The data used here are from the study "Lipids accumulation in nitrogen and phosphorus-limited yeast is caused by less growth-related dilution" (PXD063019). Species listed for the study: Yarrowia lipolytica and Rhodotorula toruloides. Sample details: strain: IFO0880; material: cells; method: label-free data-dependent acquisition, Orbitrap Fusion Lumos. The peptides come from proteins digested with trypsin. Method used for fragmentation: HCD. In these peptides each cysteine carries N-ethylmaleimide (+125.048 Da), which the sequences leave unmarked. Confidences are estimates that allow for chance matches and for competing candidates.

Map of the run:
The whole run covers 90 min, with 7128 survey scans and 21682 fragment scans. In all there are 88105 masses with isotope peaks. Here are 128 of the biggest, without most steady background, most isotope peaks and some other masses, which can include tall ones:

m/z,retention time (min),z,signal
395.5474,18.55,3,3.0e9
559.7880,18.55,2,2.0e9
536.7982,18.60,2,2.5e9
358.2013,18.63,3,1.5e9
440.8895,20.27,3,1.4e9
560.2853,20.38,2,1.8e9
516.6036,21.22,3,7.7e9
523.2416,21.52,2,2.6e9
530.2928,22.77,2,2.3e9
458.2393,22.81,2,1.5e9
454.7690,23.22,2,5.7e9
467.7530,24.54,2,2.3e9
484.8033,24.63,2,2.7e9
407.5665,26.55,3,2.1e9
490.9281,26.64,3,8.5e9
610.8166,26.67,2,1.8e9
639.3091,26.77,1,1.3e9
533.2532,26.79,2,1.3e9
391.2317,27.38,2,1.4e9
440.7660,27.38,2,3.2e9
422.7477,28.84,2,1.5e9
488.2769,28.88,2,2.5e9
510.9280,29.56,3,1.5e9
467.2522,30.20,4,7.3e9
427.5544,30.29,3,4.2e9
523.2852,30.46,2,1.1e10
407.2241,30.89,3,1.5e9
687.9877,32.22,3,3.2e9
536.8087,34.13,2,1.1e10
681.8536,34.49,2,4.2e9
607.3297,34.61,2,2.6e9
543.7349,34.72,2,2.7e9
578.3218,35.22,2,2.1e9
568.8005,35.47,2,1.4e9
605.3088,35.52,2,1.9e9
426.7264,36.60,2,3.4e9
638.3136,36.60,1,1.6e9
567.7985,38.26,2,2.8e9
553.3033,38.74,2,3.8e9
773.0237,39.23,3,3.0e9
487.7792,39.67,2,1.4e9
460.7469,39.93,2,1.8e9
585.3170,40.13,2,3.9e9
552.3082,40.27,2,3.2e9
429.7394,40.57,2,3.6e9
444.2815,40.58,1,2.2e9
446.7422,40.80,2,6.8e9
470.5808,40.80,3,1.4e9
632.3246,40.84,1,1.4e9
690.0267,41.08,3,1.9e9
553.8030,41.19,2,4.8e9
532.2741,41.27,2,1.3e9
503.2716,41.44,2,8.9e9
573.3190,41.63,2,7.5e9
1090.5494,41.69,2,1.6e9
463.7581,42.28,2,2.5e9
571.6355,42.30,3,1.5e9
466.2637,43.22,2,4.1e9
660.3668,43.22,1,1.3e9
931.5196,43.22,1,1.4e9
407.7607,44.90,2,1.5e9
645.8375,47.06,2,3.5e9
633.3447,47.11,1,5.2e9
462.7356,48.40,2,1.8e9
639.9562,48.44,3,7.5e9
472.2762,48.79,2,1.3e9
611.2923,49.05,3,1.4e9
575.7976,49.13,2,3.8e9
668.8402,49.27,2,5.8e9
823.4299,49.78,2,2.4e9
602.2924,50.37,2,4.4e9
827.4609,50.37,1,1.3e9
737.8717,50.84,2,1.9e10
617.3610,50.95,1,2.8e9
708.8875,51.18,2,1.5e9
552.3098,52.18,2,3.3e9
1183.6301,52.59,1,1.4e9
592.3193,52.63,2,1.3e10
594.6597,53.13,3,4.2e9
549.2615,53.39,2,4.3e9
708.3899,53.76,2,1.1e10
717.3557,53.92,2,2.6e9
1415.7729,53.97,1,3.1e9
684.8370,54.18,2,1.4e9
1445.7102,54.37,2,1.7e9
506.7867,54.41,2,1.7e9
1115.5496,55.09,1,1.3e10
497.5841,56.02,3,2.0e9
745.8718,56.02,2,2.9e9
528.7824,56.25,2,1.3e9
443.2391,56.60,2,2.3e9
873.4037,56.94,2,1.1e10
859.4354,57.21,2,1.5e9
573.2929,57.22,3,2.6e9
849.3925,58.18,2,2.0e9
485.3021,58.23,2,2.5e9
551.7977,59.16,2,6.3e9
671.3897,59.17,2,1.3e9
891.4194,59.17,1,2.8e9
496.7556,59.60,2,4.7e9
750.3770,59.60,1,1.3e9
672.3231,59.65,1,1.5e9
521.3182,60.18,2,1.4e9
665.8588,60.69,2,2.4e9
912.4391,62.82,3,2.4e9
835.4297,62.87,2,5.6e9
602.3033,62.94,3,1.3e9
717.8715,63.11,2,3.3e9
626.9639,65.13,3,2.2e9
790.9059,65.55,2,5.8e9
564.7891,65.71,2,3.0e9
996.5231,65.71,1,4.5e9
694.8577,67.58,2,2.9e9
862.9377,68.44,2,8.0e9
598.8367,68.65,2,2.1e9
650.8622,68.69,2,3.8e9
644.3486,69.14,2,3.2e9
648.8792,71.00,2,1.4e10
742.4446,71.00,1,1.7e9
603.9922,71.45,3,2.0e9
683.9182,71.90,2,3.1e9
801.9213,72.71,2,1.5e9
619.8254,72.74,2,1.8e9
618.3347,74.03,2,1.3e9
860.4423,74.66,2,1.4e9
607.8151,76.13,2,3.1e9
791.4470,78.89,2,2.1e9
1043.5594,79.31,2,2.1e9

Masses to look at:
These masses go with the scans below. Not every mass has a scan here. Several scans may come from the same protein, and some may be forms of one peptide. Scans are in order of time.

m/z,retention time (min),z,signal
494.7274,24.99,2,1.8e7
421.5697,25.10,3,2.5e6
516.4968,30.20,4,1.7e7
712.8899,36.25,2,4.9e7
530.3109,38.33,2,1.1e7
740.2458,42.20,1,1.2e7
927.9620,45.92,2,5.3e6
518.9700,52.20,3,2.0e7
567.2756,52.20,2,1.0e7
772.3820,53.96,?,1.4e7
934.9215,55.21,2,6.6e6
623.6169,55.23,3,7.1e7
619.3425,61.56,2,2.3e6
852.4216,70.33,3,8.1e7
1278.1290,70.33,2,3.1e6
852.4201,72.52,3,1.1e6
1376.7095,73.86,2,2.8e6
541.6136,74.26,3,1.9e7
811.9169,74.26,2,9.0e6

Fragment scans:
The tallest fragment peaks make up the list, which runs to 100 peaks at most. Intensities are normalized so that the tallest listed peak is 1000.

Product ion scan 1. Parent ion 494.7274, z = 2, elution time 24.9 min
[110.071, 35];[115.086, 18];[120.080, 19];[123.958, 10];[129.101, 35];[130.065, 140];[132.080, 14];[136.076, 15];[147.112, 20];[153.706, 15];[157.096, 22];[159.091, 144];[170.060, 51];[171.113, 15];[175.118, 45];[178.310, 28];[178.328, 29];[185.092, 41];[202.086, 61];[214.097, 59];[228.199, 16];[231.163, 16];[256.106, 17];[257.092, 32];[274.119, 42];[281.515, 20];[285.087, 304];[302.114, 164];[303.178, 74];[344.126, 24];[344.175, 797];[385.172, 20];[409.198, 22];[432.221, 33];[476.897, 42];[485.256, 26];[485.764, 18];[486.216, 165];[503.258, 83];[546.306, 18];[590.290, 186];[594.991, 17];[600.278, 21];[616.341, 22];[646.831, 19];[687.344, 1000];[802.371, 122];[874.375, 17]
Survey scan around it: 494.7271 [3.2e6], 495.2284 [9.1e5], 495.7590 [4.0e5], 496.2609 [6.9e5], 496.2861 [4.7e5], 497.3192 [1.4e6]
Fragment annotation: PS-CO internal 157.096 | imm W 159.091 | y1 175.118 | PS internal 185.092 | a2 274.119 | b2 302.114 | y2 303.178 | y6++ 344.175 | PSAE internal 385.172 | y3 432.221 | precursor-NH3++ 486.216 | y4 503.258 | y5 590.290 | y6 687.344 | y7 802.371
Proposed sequence: WDPSAEQR (very strong, 99%)
Source protein: assimilatory sulfite reductase (NADPH) (FGENESH: predicted gene_1.333, A0A0K3C730)

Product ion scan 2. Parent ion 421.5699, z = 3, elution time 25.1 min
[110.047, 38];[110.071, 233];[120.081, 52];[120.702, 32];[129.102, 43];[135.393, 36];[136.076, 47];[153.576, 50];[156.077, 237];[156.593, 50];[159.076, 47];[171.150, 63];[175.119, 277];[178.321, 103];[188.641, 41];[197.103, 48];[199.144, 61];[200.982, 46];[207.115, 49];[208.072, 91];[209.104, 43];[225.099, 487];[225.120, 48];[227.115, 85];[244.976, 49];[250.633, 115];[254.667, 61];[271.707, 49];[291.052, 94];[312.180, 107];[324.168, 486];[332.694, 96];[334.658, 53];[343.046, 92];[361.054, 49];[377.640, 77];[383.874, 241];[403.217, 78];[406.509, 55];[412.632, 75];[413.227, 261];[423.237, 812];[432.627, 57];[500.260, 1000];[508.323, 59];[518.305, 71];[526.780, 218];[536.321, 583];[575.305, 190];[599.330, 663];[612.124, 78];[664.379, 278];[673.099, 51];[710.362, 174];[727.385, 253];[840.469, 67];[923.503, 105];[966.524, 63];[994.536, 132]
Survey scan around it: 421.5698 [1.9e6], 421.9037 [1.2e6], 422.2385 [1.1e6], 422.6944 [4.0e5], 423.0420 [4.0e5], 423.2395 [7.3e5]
Fragment annotation: imm H 110.071 | y2++ 156.593 | VV-CO internal 171.150 | y1 175.119 | a2 197.103 | VV internal 199.144 | y3++ 207.115 | b2 225.099 | y4++ 250.633 | y2 312.180 | b3 324.168 | b6++ 332.694 | y3 413.227 | b4 423.237 | y4 500.260 | a5 508.323 | b5-H2O 518.305 | b5 536.321 | y5 599.330 | b6 664.379 | y6-NH3 710.362 | y6 727.385 | y7 840.469
Proposed sequence: SHVVIQVSTHR (very strong, 99%)
Source protein: assimilatory sulfite reductase (NADPH) (FGENESH: predicted gene_1.333, A0A0K3C730)

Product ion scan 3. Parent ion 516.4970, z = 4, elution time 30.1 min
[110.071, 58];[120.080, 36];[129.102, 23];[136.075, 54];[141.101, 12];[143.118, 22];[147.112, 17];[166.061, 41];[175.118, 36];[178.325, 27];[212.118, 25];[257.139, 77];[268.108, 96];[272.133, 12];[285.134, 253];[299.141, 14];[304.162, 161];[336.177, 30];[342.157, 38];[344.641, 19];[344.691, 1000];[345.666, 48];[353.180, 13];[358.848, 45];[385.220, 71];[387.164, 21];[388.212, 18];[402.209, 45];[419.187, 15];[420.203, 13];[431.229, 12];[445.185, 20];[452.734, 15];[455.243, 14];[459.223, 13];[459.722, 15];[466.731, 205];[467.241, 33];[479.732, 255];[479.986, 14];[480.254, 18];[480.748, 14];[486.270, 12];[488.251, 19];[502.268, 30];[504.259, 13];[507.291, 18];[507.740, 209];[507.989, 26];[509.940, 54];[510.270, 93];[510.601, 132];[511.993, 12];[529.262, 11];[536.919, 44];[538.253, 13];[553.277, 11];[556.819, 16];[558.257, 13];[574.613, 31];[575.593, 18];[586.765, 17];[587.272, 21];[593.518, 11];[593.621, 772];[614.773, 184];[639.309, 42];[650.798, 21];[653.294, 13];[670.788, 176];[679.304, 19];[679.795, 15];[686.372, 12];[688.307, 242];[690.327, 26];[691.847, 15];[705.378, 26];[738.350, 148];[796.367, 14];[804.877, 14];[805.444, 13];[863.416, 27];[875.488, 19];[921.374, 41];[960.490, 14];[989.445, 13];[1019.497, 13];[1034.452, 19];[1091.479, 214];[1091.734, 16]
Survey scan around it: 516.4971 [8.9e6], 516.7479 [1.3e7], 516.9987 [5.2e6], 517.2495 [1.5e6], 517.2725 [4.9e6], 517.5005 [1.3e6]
Fragment annotation: imm H 110.071 | imm F 120.080 | imm Y 136.075 | y1 175.118 | a2 257.139 | b2 285.134 | y2 304.162 | y5-NH3++ 336.177 | b3 342.157 | y5++ 344.691 | y8+++ 358.848 | RDI internal 385.220 | DDR internal 387.164 | y6++ 402.209 | y3 419.187 | b4 455.243 | y15++++ 479.732 | y15++++ iso1 479.986 | y7++ 480.254 | precursor-H2O++++ 511.993 | y8-NH3++ 529.262 | y12+++ 536.919 | y4-NH3 558.257 | y13+++ 574.613 | y9-NH3++ 586.765 | b14+++ 587.272 | y14+++ 593.621 | y15+++ 639.309 | y10-NH3++ 650.798 | b11-H2O++ 679.304 | b11-NH3++ 679.795 | b11++ 688.307 | y12-NH3++ 796.367 | y12++ 804.877 | b8 989.445
Proposed sequence: FHGIYQQDDRDIRDER (very strong, 99%)
Source protein: assimilatory sulfite reductase (NADPH) (FGENESH: predicted gene_1.333, A0A0K3C730)

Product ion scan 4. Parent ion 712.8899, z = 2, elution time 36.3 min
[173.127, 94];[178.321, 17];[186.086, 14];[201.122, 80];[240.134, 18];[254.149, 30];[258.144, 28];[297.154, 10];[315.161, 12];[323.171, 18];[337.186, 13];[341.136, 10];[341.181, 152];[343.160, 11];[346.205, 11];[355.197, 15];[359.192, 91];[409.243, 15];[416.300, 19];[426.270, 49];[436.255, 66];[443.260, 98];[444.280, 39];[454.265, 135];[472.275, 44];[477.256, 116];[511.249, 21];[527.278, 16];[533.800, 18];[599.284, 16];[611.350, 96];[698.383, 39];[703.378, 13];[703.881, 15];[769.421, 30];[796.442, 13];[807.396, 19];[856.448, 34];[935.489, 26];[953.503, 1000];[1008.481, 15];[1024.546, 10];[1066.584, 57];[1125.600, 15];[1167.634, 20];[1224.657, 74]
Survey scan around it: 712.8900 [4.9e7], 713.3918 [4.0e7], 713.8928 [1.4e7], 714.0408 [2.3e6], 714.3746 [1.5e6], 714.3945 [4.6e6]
Fragment annotation: a2 173.127 | b2 201.122 | b3-H2O 240.134 | b3 258.144 | PAQ internal 297.154 | PAPA internal 337.186 | b4-H2O 341.181 | PSAS internal 343.160 | y3 346.205 | b4 359.192 | y4 443.260 | a5 444.280 | b5-H2O 454.265 | b5 472.275 | y10++ 477.256 | PSASPA internal 511.249 | y11++ 533.800 | y6 611.350 | y7 698.383 | precursor-H2O++ 703.881 | y8 769.421 | y9 856.448 | y10-H2O 935.489 | y10 953.503 | y11 1066.584 | y12 1167.634 | y13 1224.657
Proposed sequence: TVGTIPSASPAPAQK (very strong, 99%)
Source protein: assimilatory sulfite reductase (NADPH) (FGENESH: predicted gene_1.333, A0A0K3C730)

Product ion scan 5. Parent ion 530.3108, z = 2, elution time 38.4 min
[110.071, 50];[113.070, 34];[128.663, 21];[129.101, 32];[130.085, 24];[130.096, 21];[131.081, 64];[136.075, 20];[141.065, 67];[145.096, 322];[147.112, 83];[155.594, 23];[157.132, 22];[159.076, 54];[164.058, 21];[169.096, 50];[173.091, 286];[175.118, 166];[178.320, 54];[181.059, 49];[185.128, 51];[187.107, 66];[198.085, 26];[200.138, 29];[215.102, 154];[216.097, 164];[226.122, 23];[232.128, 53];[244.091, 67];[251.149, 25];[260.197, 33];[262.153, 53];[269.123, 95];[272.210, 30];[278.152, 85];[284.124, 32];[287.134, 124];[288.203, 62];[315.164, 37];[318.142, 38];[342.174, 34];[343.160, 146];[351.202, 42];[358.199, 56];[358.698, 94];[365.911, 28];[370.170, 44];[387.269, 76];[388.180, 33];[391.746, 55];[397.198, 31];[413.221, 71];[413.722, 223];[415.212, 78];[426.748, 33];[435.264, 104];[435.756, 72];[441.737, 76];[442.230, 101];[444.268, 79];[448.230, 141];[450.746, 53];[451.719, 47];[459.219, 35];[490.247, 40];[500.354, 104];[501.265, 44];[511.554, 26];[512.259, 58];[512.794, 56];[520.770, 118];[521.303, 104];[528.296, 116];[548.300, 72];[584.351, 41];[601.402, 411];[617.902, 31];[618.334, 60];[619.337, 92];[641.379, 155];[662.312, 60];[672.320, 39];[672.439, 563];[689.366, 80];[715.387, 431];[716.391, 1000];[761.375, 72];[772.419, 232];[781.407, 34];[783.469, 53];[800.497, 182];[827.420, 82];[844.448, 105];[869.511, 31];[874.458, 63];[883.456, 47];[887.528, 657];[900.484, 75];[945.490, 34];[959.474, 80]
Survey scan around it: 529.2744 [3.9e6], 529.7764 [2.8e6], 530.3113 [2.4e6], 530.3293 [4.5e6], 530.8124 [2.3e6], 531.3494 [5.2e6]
Fragment annotation: a2 145.096 | b2 173.091 | y1 175.118 | a3 232.128 | ASQ-H2O internal 269.123 | ASQ internal 287.134 | y2 288.203 | b4-H2O 370.170 | y3 387.269 | b4 388.180 | y7-H2O++ 391.746 | y8-H2O++ 435.264 | y8-NH3++ 435.756 | y8++ 444.268 | b5 459.219 | y4 500.354 | precursor-H2O++ 521.303 | y5 601.402 | y6 672.439 | b8 772.419 | y7-NH3 783.469 | y7 800.497 | y8-H2O 869.511 | y8 887.528
Proposed sequence: TASQATIVIR (very strong, 99%)
Source protein: Proteophosphoglycan ppg4 (AAT19DRAFT_15035, A0A2T0A9L4)
Likely also present: VDQPAVWSR [z=2] - b2 215.102 | y2 262.153 | b3 343.160 | y3 448.230 | y5 618.334 | y6 715.387

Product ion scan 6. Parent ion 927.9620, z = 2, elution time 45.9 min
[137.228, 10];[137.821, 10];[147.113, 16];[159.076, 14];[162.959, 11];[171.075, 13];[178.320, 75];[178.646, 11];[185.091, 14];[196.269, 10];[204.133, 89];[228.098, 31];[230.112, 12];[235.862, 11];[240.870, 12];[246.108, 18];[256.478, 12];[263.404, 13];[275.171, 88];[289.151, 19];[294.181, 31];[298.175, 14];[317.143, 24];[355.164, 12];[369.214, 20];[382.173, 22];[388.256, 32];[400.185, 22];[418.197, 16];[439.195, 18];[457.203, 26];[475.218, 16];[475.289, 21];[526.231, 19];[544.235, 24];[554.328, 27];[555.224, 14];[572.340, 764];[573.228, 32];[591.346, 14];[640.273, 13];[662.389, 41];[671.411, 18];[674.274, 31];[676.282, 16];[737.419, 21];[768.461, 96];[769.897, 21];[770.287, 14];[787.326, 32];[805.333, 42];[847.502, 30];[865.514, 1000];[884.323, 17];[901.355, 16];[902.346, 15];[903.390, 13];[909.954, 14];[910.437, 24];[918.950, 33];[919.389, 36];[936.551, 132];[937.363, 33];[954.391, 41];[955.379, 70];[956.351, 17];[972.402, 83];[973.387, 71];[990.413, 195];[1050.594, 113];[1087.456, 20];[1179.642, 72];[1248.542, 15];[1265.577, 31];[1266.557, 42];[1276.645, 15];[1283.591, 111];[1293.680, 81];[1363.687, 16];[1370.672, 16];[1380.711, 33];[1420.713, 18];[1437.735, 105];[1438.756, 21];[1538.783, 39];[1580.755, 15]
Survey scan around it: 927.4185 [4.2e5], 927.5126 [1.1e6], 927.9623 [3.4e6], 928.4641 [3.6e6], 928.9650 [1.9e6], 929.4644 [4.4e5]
Fragment annotation: y1 147.113 | TG internal 159.076 | b2-H2O 171.075 | PS internal 185.091 | y2 204.133 | b3-H2O 228.098 | TGA internal 230.112 | b3 246.108 | y3 275.171 | a4 289.151 | PPV internal 294.181 | PSL internal 298.175 | b4 317.143 | PSLA internal 369.214 | y4 388.256 | b5-H2O 400.185 | b5 418.197 | b6-H2O 457.203 | b6 475.218 | y5 475.289 | b7-H2O 544.235 | y6-H2O 554.328 | y6 572.340 | PPVPSL internal 591.346 | y7 671.411 | y8 768.461 | y16++ 769.897 | b9-H2O 787.326 | b9 805.333 | y9-H2O 847.502 | y9 865.514 | b10-NH3 902.346 | precursor-H2O++ 918.950 | y10 936.551 | b11-H2O 972.402 | b11-NH3 973.387 | b11 990.413 | y11 1050.594 | b12 1087.456 | y12 1179.642 | b14-H2O 1265.577 | b14-NH3 1266.557 | y13-NH3 1276.645 | b14 1283.591 | y13 1293.680 | y14-NH3 1363.687 | y14 1380.711 | y15-NH3 1420.713 | y15 1437.735 | y16 1538.783 | b17 1580.755
Proposed sequence: STGATGSNENAPPVPSLAGK (very strong, 99%)
Source protein: Proteophosphoglycan ppg4 (AAT19DRAFT_15035, A0A2T0A9L4)

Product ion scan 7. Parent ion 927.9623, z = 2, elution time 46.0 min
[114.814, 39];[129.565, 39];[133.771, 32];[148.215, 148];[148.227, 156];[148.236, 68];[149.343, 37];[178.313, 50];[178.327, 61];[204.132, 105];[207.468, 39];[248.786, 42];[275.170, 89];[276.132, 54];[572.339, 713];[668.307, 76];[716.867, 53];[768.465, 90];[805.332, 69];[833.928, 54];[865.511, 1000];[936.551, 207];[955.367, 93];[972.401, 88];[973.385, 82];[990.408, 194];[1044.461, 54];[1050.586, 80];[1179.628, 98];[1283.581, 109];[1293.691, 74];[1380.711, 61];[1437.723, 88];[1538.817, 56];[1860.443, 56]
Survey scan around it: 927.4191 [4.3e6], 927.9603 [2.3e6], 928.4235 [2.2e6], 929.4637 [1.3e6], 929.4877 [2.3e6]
Same precursor as scan 6 and at about the same time. Recurring here: scan 6's y8, y9, y10, y11, y12, y13, y14 and y15.
Fragment annotation: y2 204.132 | y3 275.170 | y6 572.339 | y8 768.465 | b9 805.332 | y18++ 833.928 | y9 865.511 | y10 936.551 | b11-H2O 972.401 | b11-NH3 973.385 | b11 990.408 | y11 1050.586 | y12 1179.628 | b14 1283.581 | y13 1293.691 | y14 1380.711 | y15 1437.723
Proposed sequence: STGATGSNENAPPVPSLAGK (very strong, 99%)
Source protein: Proteophosphoglycan ppg4 (AAT19DRAFT_15035, A0A2T0A9L4)

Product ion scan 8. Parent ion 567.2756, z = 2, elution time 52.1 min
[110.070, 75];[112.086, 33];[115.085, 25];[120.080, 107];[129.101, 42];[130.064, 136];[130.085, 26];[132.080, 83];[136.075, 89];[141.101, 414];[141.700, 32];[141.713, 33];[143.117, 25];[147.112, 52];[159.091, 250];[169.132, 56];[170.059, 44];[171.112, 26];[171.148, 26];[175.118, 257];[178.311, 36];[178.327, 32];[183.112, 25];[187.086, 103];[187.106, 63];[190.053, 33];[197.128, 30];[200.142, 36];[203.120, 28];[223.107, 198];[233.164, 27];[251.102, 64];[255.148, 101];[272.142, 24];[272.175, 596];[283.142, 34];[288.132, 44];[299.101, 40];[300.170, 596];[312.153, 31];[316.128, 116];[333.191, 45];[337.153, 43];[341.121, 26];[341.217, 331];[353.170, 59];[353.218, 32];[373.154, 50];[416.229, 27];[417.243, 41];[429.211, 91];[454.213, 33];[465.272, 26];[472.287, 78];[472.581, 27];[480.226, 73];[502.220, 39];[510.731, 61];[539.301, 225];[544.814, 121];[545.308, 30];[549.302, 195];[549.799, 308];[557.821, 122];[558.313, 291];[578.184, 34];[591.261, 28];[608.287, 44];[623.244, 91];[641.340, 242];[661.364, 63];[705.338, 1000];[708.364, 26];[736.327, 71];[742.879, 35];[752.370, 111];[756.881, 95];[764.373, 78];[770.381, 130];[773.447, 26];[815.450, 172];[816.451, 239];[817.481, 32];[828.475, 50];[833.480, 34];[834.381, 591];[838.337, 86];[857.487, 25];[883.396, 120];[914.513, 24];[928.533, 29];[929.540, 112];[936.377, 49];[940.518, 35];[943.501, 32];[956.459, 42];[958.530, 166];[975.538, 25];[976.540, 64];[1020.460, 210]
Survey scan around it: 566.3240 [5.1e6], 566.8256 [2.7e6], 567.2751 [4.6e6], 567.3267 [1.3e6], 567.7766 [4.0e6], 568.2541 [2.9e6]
Fragment annotation: y1-H2O 129.101 | y1-NH3 130.085 | y1 147.112 | imm W 159.091 | a2 272.175 | b2 300.170 | y2 333.191 | y5++ 353.170 | PQM(+15.99) internal 373.154 | y3-CH4SO 416.229 | b3 429.211 | y3 480.226 | y7-NH3++ 502.220 | y7++ 510.731 | y4-NH3 591.261 | y4 608.287 | y5-CH4SO 641.340 | y5 705.338 | y6-CH4SO 770.381 | y6 834.381 | y7-CH4SO 956.459 | y7 1020.460
Proposed sequence: IWEPQM(+15.99)WK (very strong, 99%)
Source protein: assimilatory sulfite reductase (NADPH) (FGENESH: predicted gene_1.333, A0A0K3C730)

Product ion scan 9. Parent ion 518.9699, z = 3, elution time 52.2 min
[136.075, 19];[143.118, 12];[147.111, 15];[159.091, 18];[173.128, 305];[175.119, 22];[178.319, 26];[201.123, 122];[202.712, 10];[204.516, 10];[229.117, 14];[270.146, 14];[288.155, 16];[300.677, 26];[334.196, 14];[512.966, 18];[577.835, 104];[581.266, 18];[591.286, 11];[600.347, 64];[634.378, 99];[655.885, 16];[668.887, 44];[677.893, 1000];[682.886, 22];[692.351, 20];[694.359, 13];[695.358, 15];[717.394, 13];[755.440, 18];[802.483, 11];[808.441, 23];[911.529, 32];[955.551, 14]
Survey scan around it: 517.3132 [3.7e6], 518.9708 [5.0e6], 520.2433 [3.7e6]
Fragment annotation: a2 173.128 | y1 175.119 | b2 201.123 | b3-H2O 270.146 | b3 288.155 | y5++ 300.677 | precursor-H2O+++ 512.966 | y10++ 577.835 | y5 600.347 | y11++ 634.378 | y12-H2O++ 668.887 | y12++ 677.893 | y8 911.529 | b9 955.551
Proposed sequence: SLSLSRPLTPSQLR (strong, 90%)
Source protein: assimilatory sulfite reductase (NADPH) (FGENESH: predicted gene_1.333, A0A0K3C730)

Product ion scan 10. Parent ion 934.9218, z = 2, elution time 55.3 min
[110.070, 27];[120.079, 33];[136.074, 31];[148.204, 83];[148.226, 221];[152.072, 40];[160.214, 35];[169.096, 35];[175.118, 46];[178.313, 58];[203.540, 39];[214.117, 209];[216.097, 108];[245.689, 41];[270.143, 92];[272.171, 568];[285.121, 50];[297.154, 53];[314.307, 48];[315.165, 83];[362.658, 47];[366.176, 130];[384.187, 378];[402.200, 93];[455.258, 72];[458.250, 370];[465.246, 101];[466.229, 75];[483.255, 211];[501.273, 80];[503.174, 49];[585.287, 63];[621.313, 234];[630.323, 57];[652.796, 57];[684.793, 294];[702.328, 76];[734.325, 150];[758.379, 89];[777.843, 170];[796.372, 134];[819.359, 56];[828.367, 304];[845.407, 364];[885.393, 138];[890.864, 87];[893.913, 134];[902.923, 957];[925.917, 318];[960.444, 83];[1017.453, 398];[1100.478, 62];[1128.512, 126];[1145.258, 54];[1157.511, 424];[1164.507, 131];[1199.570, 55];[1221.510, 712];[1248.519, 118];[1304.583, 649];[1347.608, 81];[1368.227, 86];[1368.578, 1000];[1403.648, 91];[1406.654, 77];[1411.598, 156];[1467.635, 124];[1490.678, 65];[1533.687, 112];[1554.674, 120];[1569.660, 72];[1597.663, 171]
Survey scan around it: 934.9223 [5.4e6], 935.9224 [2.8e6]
Fragment annotation: imm H 110.070 | imm F 120.079 | imm Y 136.074 | y1 175.118 | b2 214.117 | NT internal 216.097 | y2 272.171 | b3-H2O 297.154 | b3 315.165 | b4-H2O 384.187 | b4 402.200 | y3 458.250 | b5-H2O 483.255 | b5 501.273 | y4 621.313 | b6-H2O 630.323 | y11-CH4SO++ 652.796 | y11++ 684.793 | y12-CH4SO++ 702.328 | y12++ 734.325 | y5 758.379 | y13++ 777.843 | y14-CH4SO++ 796.372 | y14-H2O++ 819.359 | y14++ 828.367 | y6 845.407 | y15++ 885.393 | precursor-CH4SO++ 902.923 | precursor-H2O++ 925.917 | y7 960.444 | y8 1017.453 | y10-CH4SO 1157.511 | y9 1164.507 | y10 1221.510 | b12 1248.519 | y11-CH4SO 1304.583 | y11 1368.578 | y12-CH4SO 1403.648 | b13 1411.598 | y12 1467.635 | y13-CH4SO 1490.678 | y13 1554.674 | b14 1597.663
Proposed sequence: VNTSVFGM(+15.99)GDSHYWPR (very strong, 99%)
Source protein: assimilatory sulfite reductase (NADPH) (FGENESH: predicted gene_1.333, A0A0K3C730)

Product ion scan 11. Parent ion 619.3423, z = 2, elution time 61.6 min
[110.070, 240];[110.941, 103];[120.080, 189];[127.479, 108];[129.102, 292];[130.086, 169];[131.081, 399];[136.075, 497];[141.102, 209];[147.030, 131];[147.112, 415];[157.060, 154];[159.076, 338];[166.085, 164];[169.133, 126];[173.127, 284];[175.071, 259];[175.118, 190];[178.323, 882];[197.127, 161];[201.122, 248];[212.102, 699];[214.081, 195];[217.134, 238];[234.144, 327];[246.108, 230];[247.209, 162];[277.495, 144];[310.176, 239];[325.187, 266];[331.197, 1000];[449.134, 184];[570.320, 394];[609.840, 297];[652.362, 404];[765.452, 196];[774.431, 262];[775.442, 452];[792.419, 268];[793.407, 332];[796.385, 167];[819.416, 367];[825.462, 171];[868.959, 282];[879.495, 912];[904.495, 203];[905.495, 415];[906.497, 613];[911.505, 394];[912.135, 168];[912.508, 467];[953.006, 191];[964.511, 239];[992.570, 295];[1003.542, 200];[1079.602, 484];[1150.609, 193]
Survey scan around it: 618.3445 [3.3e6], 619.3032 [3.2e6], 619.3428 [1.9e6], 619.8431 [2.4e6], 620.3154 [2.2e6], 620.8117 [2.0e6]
Fragment annotation: y1-H2O 129.102 | y1-NH3 130.086 | a2 131.081 | imm Y 136.075 | y1 147.112 | b2 159.076 | b3 246.108 | y2 310.176 | y5 652.362 | y6 765.452 | y7 879.495 | y8 992.570 | y9 1079.602
Proposed sequence: SASLNLTQLYK (very strong, 99%)
Source protein: Rab GDP dissociation inhibitor (FGENESH: predicted gene_5.452, A0A0K3CII9)

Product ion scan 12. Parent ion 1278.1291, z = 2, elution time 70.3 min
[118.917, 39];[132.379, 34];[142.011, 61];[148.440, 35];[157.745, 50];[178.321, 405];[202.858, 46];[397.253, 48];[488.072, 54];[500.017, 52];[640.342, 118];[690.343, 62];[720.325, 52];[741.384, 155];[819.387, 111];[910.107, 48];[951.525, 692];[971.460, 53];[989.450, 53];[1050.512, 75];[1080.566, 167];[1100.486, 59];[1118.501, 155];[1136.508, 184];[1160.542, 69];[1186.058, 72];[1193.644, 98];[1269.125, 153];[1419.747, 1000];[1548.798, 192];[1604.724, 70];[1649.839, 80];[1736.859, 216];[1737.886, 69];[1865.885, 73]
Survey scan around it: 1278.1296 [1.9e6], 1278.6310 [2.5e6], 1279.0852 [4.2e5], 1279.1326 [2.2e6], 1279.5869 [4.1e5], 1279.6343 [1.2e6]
Fragment annotation: y3 397.253 | y5 640.342 | b7 690.343 | y6 741.384 | b8 819.387 | y8 951.525 | b10-H2O 989.450 | y18++ 1050.512 | y9 1080.566 | b11-H2O 1118.501 | b11 1136.508 | y21++ 1186.058 | y10 1193.644 | precursor-H2O++ 1269.125 | y12 1419.747 | y13 1548.798 | b15 1604.724 | y14 1649.839 | y15 1736.859 | y16 1865.885
Proposed sequence: ALGVDSFESTEPELEPITNEHIK (very strong, 99%)
Source protein: assimilatory sulfite reductase (NADPH) (FGENESH: predicted gene_1.333, A0A0K3C730)

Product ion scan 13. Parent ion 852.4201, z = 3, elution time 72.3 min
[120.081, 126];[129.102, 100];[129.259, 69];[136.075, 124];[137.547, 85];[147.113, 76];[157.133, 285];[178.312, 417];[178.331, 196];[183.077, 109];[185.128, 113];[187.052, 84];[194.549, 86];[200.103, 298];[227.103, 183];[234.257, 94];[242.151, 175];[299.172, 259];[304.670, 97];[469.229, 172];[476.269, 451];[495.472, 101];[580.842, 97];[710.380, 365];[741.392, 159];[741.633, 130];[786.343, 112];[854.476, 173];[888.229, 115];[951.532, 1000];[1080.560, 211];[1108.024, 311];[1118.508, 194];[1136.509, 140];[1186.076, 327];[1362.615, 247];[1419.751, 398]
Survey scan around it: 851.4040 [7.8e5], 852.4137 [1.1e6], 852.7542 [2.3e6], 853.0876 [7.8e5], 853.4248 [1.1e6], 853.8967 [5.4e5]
Same neutral mass as scan 12, at another charge, but 2 min later. The peaks in common include scan 12's b11, y6, y8, y9, y12 and y21++.
Fragment annotation: imm F 120.081 | y1-H2O 129.102 | y1 147.113 | a2 157.133 | b2 185.128 | EP internal 227.103 | b3 242.151 | EPEL internal 469.229 | y8++ 476.269 | y12++ 710.380 | y6 741.392 | y7 854.476 | y8 951.532 | y9 1080.560 | y19++ 1108.024 | b11-H2O 1118.508 | b11 1136.509 | y21++ 1186.076 | b13 1362.615 | y12 1419.751
Proposed sequence: ALGVDSFESTEPELEPITNEHIK (strong, 90%)
Source protein: assimilatory sulfite reductase (NADPH) (FGENESH: predicted gene_1.333, A0A0K3C730)

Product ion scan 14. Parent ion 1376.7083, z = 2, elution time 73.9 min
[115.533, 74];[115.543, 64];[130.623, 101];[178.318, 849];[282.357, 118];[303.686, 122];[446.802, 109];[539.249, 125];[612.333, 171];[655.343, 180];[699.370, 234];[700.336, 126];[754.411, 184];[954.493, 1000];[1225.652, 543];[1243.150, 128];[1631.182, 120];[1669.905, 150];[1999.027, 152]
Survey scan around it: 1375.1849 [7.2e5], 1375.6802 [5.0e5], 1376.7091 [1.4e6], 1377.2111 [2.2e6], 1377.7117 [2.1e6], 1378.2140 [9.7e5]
Fragment annotation: b5-NH3 539.249 | y6 612.333 | b6 655.343 | y7 699.370 | b7 754.411 | y10 954.493 | y13 1225.652 | y17 1669.905 | y21 1999.027
Proposed sequence: QIQDAVVAGSNPFTVGTIPSASPAPAQ(+0.98)K (moderate, 80%)
Source protein: assimilatory sulfite reductase (NADPH) (FGENESH: predicted gene_1.333, A0A0K3C730), if the peptide is right

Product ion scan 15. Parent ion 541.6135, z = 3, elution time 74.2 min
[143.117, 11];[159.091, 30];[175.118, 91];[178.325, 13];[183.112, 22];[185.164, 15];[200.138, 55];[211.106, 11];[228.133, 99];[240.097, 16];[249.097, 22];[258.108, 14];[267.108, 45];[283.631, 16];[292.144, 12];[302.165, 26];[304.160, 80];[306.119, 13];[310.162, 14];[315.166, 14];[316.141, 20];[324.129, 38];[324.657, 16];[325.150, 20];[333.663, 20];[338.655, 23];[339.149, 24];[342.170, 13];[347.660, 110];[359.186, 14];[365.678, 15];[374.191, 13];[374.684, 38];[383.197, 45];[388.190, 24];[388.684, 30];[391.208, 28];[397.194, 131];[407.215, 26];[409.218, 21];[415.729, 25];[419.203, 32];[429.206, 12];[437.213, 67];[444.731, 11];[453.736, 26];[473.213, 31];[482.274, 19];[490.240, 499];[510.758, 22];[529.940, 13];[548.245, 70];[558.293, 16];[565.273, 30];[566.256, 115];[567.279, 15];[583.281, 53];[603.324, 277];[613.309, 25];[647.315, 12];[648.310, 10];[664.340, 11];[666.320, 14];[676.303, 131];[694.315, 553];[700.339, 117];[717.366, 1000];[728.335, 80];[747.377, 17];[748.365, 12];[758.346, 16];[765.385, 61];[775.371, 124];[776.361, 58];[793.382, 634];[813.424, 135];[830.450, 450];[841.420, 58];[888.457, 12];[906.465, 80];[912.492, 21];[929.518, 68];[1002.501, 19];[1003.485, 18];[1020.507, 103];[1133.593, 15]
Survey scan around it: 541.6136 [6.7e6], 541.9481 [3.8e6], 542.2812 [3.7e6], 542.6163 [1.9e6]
Fragment annotation: imm W 159.091 | y1 175.118 | QV-CO internal 200.138 | QV internal 228.133 | EQ-H2O internal 240.097 | b2-H2O 249.097 | EQ internal 258.108 | b2 267.108 | b5++ 283.631 | y4++ 302.165 | y2 304.160 | b3-H2O 306.119 | b3 324.129 | b6-H2O++ 338.655 | b6-NH3++ 339.149 | b6++ 347.660 | y5++ 359.186 | b7-H2O++ 388.190 | b7-NH3++ 388.684 | b7++ 397.194 | y6-NH3++ 407.215 | a4 409.218 | y6++ 415.729 | b4-H2O 419.203 | b4 437.213 | b8-H2O++ 444.731 | b8++ 453.736 | y3-NH3 473.213 | y3 490.240 | b9++ 510.758 | b5-H2O 548.245 | b10-H2O++ 558.293 | b5 566.256 | y4 603.324 | a6 666.320 | b6-H2O 676.303 | b6 694.315 | y5-NH3 700.339 | y5 717.366 | a7 765.385 | b7-H2O 775.371 | b7-NH3 776.361 | b7 793.382 | y6-NH3 813.424 | y6 830.450 | b8-H2O 888.457 | b8 906.465 | y7-NH3 912.492 | y7 929.518 | b9-H2O 1002.501 | b9-NH3 1003.485 | b9 1020.507 | b10 1133.593
Proposed sequence: EHGIEQVLNIWER (very strong, 99%)
Source protein: Glutamate--cysteine ligase (FGENESH: predicted gene_2.91, A0A0K3CD10)

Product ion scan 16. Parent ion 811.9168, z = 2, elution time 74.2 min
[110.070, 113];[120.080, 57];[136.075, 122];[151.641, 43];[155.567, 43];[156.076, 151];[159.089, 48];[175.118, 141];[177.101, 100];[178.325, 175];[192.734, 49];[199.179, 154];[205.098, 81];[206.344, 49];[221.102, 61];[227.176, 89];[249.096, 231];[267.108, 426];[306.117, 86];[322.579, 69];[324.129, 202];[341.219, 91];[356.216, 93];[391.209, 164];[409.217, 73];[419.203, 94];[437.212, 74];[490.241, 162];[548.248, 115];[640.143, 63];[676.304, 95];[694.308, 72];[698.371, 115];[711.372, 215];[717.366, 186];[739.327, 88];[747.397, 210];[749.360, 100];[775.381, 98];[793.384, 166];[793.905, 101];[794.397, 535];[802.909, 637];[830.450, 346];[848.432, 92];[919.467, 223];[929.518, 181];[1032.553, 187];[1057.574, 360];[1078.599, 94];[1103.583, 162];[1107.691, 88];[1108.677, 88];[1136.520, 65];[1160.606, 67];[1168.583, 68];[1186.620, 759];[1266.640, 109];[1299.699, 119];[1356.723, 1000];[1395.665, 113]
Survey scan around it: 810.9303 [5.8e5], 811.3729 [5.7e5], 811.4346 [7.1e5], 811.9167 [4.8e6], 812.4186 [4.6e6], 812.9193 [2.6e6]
The same neutral mass as scan 15, at another charge and at about the same time. Recurring here: that scan's b4, b6, b7, y1, y3, y5, y6 and y7.
Fragment annotation: imm H 110.070 | imm W 159.089 | y1 175.118 | b2-H2O 249.096 | b2 267.108 | b3-H2O 306.117 | b3 324.129 | QVL internal 341.219 | a4 409.217 | b4-H2O 419.203 | b4 437.212 | y3 490.241 | b5-H2O 548.248 | b6-H2O 676.304 | b6 694.308 | y5 717.366 | y12++ 747.397 | b7-H2O 775.381 | b7 793.384 | precursor-H2O++ 802.909 | y6 830.450 | y7 929.518 | y8 1057.574 | y9 1186.620 | y10 1299.699 | y11 1356.723
Proposed sequence: EHGIEQVLNIWER (very strong, 99%)
Source protein: Glutamate--cysteine ligase (FGENESH: predicted gene_2.91, A0A0K3CD10)

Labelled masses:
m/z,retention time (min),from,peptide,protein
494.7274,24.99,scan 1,WDPSAEQR,assimilatory sulfite reductase (NADPH) (A0A0K3C730)
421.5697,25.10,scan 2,SHVVIQVSTHR,assimilatory sulfite reductase (NADPH) (A0A0K3C730)
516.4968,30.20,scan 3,FHGIYQQDDRDIRDER,assimilatory sulfite reductase (NADPH) (A0A0K3C730)
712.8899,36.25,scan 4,TVGTIPSASPAPAQK,assimilatory sulfite reductase (NADPH) (A0A0K3C730)
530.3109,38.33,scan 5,TASQATIVIR,Proteophosphoglycan ppg4 (A0A2T0A9L4)
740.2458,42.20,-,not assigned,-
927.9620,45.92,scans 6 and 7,STGATGSNENAPPVPSLAGK,Proteophosphoglycan ppg4 (A0A2T0A9L4)
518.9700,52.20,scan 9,SLSLSRPLTPSQLR,assimilatory sulfite reductase (NADPH) (A0A0K3C730)
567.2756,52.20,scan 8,IWEPQM(+15.99)WK,assimilatory sulfite reductase (NADPH) (A0A0K3C730)
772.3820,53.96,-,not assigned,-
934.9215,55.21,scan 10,VNTSVFGM(+15.99)GDSHYWPR,assimilatory sulfite reductase (NADPH) (A0A0K3C730)
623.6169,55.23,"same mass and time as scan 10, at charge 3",VNTSVFGM(+15.99)GDSHYWPR,assimilatory sulfite reductase (NADPH) (A0A0K3C730)
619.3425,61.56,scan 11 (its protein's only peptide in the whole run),SASLNLTQLYK,Rab GDP dissociation inhibitor (A0A0K3CII9) (rests on one peptide)
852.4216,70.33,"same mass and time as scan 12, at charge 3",ALGVDSFESTEPELEPITNEHIK,assimilatory sulfite reductase (NADPH) (A0A0K3C730)
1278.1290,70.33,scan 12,ALGVDSFESTEPELEPITNEHIK,assimilatory sulfite reductase (NADPH) (A0A0K3C730)
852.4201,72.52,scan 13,ALGVDSFESTEPELEPITNEHIK,assimilatory sulfite reductase (NADPH) (A0A0K3C730)
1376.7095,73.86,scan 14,QIQDAVVAGSNPFTVGTIPSASPAPAQ(+0.98)K (uncertain),"assimilatory sulfite reductase (NADPH) (A0A0K3C730), if the peptide is right"
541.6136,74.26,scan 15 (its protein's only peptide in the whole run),EHGIEQVLNIWER,Glutamate--cysteine ligase (A0A0K3CD10) (rests on one peptide)
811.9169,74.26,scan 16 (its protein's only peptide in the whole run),EHGIEQVLNIWER,Glutamate--cysteine ligase (A0A0K3CD10) (rests on one peptide)

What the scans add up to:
- Scans 1, 2, 3, 4, 8, 9, 10, 12 and 13: 8 peptides of assimilatory sulfite reductase (NADPH) (FGENESH: predicted gene_1.333, A0A0K3C730). These scans cover residues 261-271, 418-431, 507-521, 765-772, 926-941, 987-1017 and 1049-1064 of its 1573 residues. Scan 14 may belong here too.
- Scans 5, 6 and 7: 2 peptides of Proteophosphoglycan ppg4 (AAT19DRAFT_15035, A0A2T0A9L4). These scans cover residues 14-33 and 71-80 of its 1604 residues.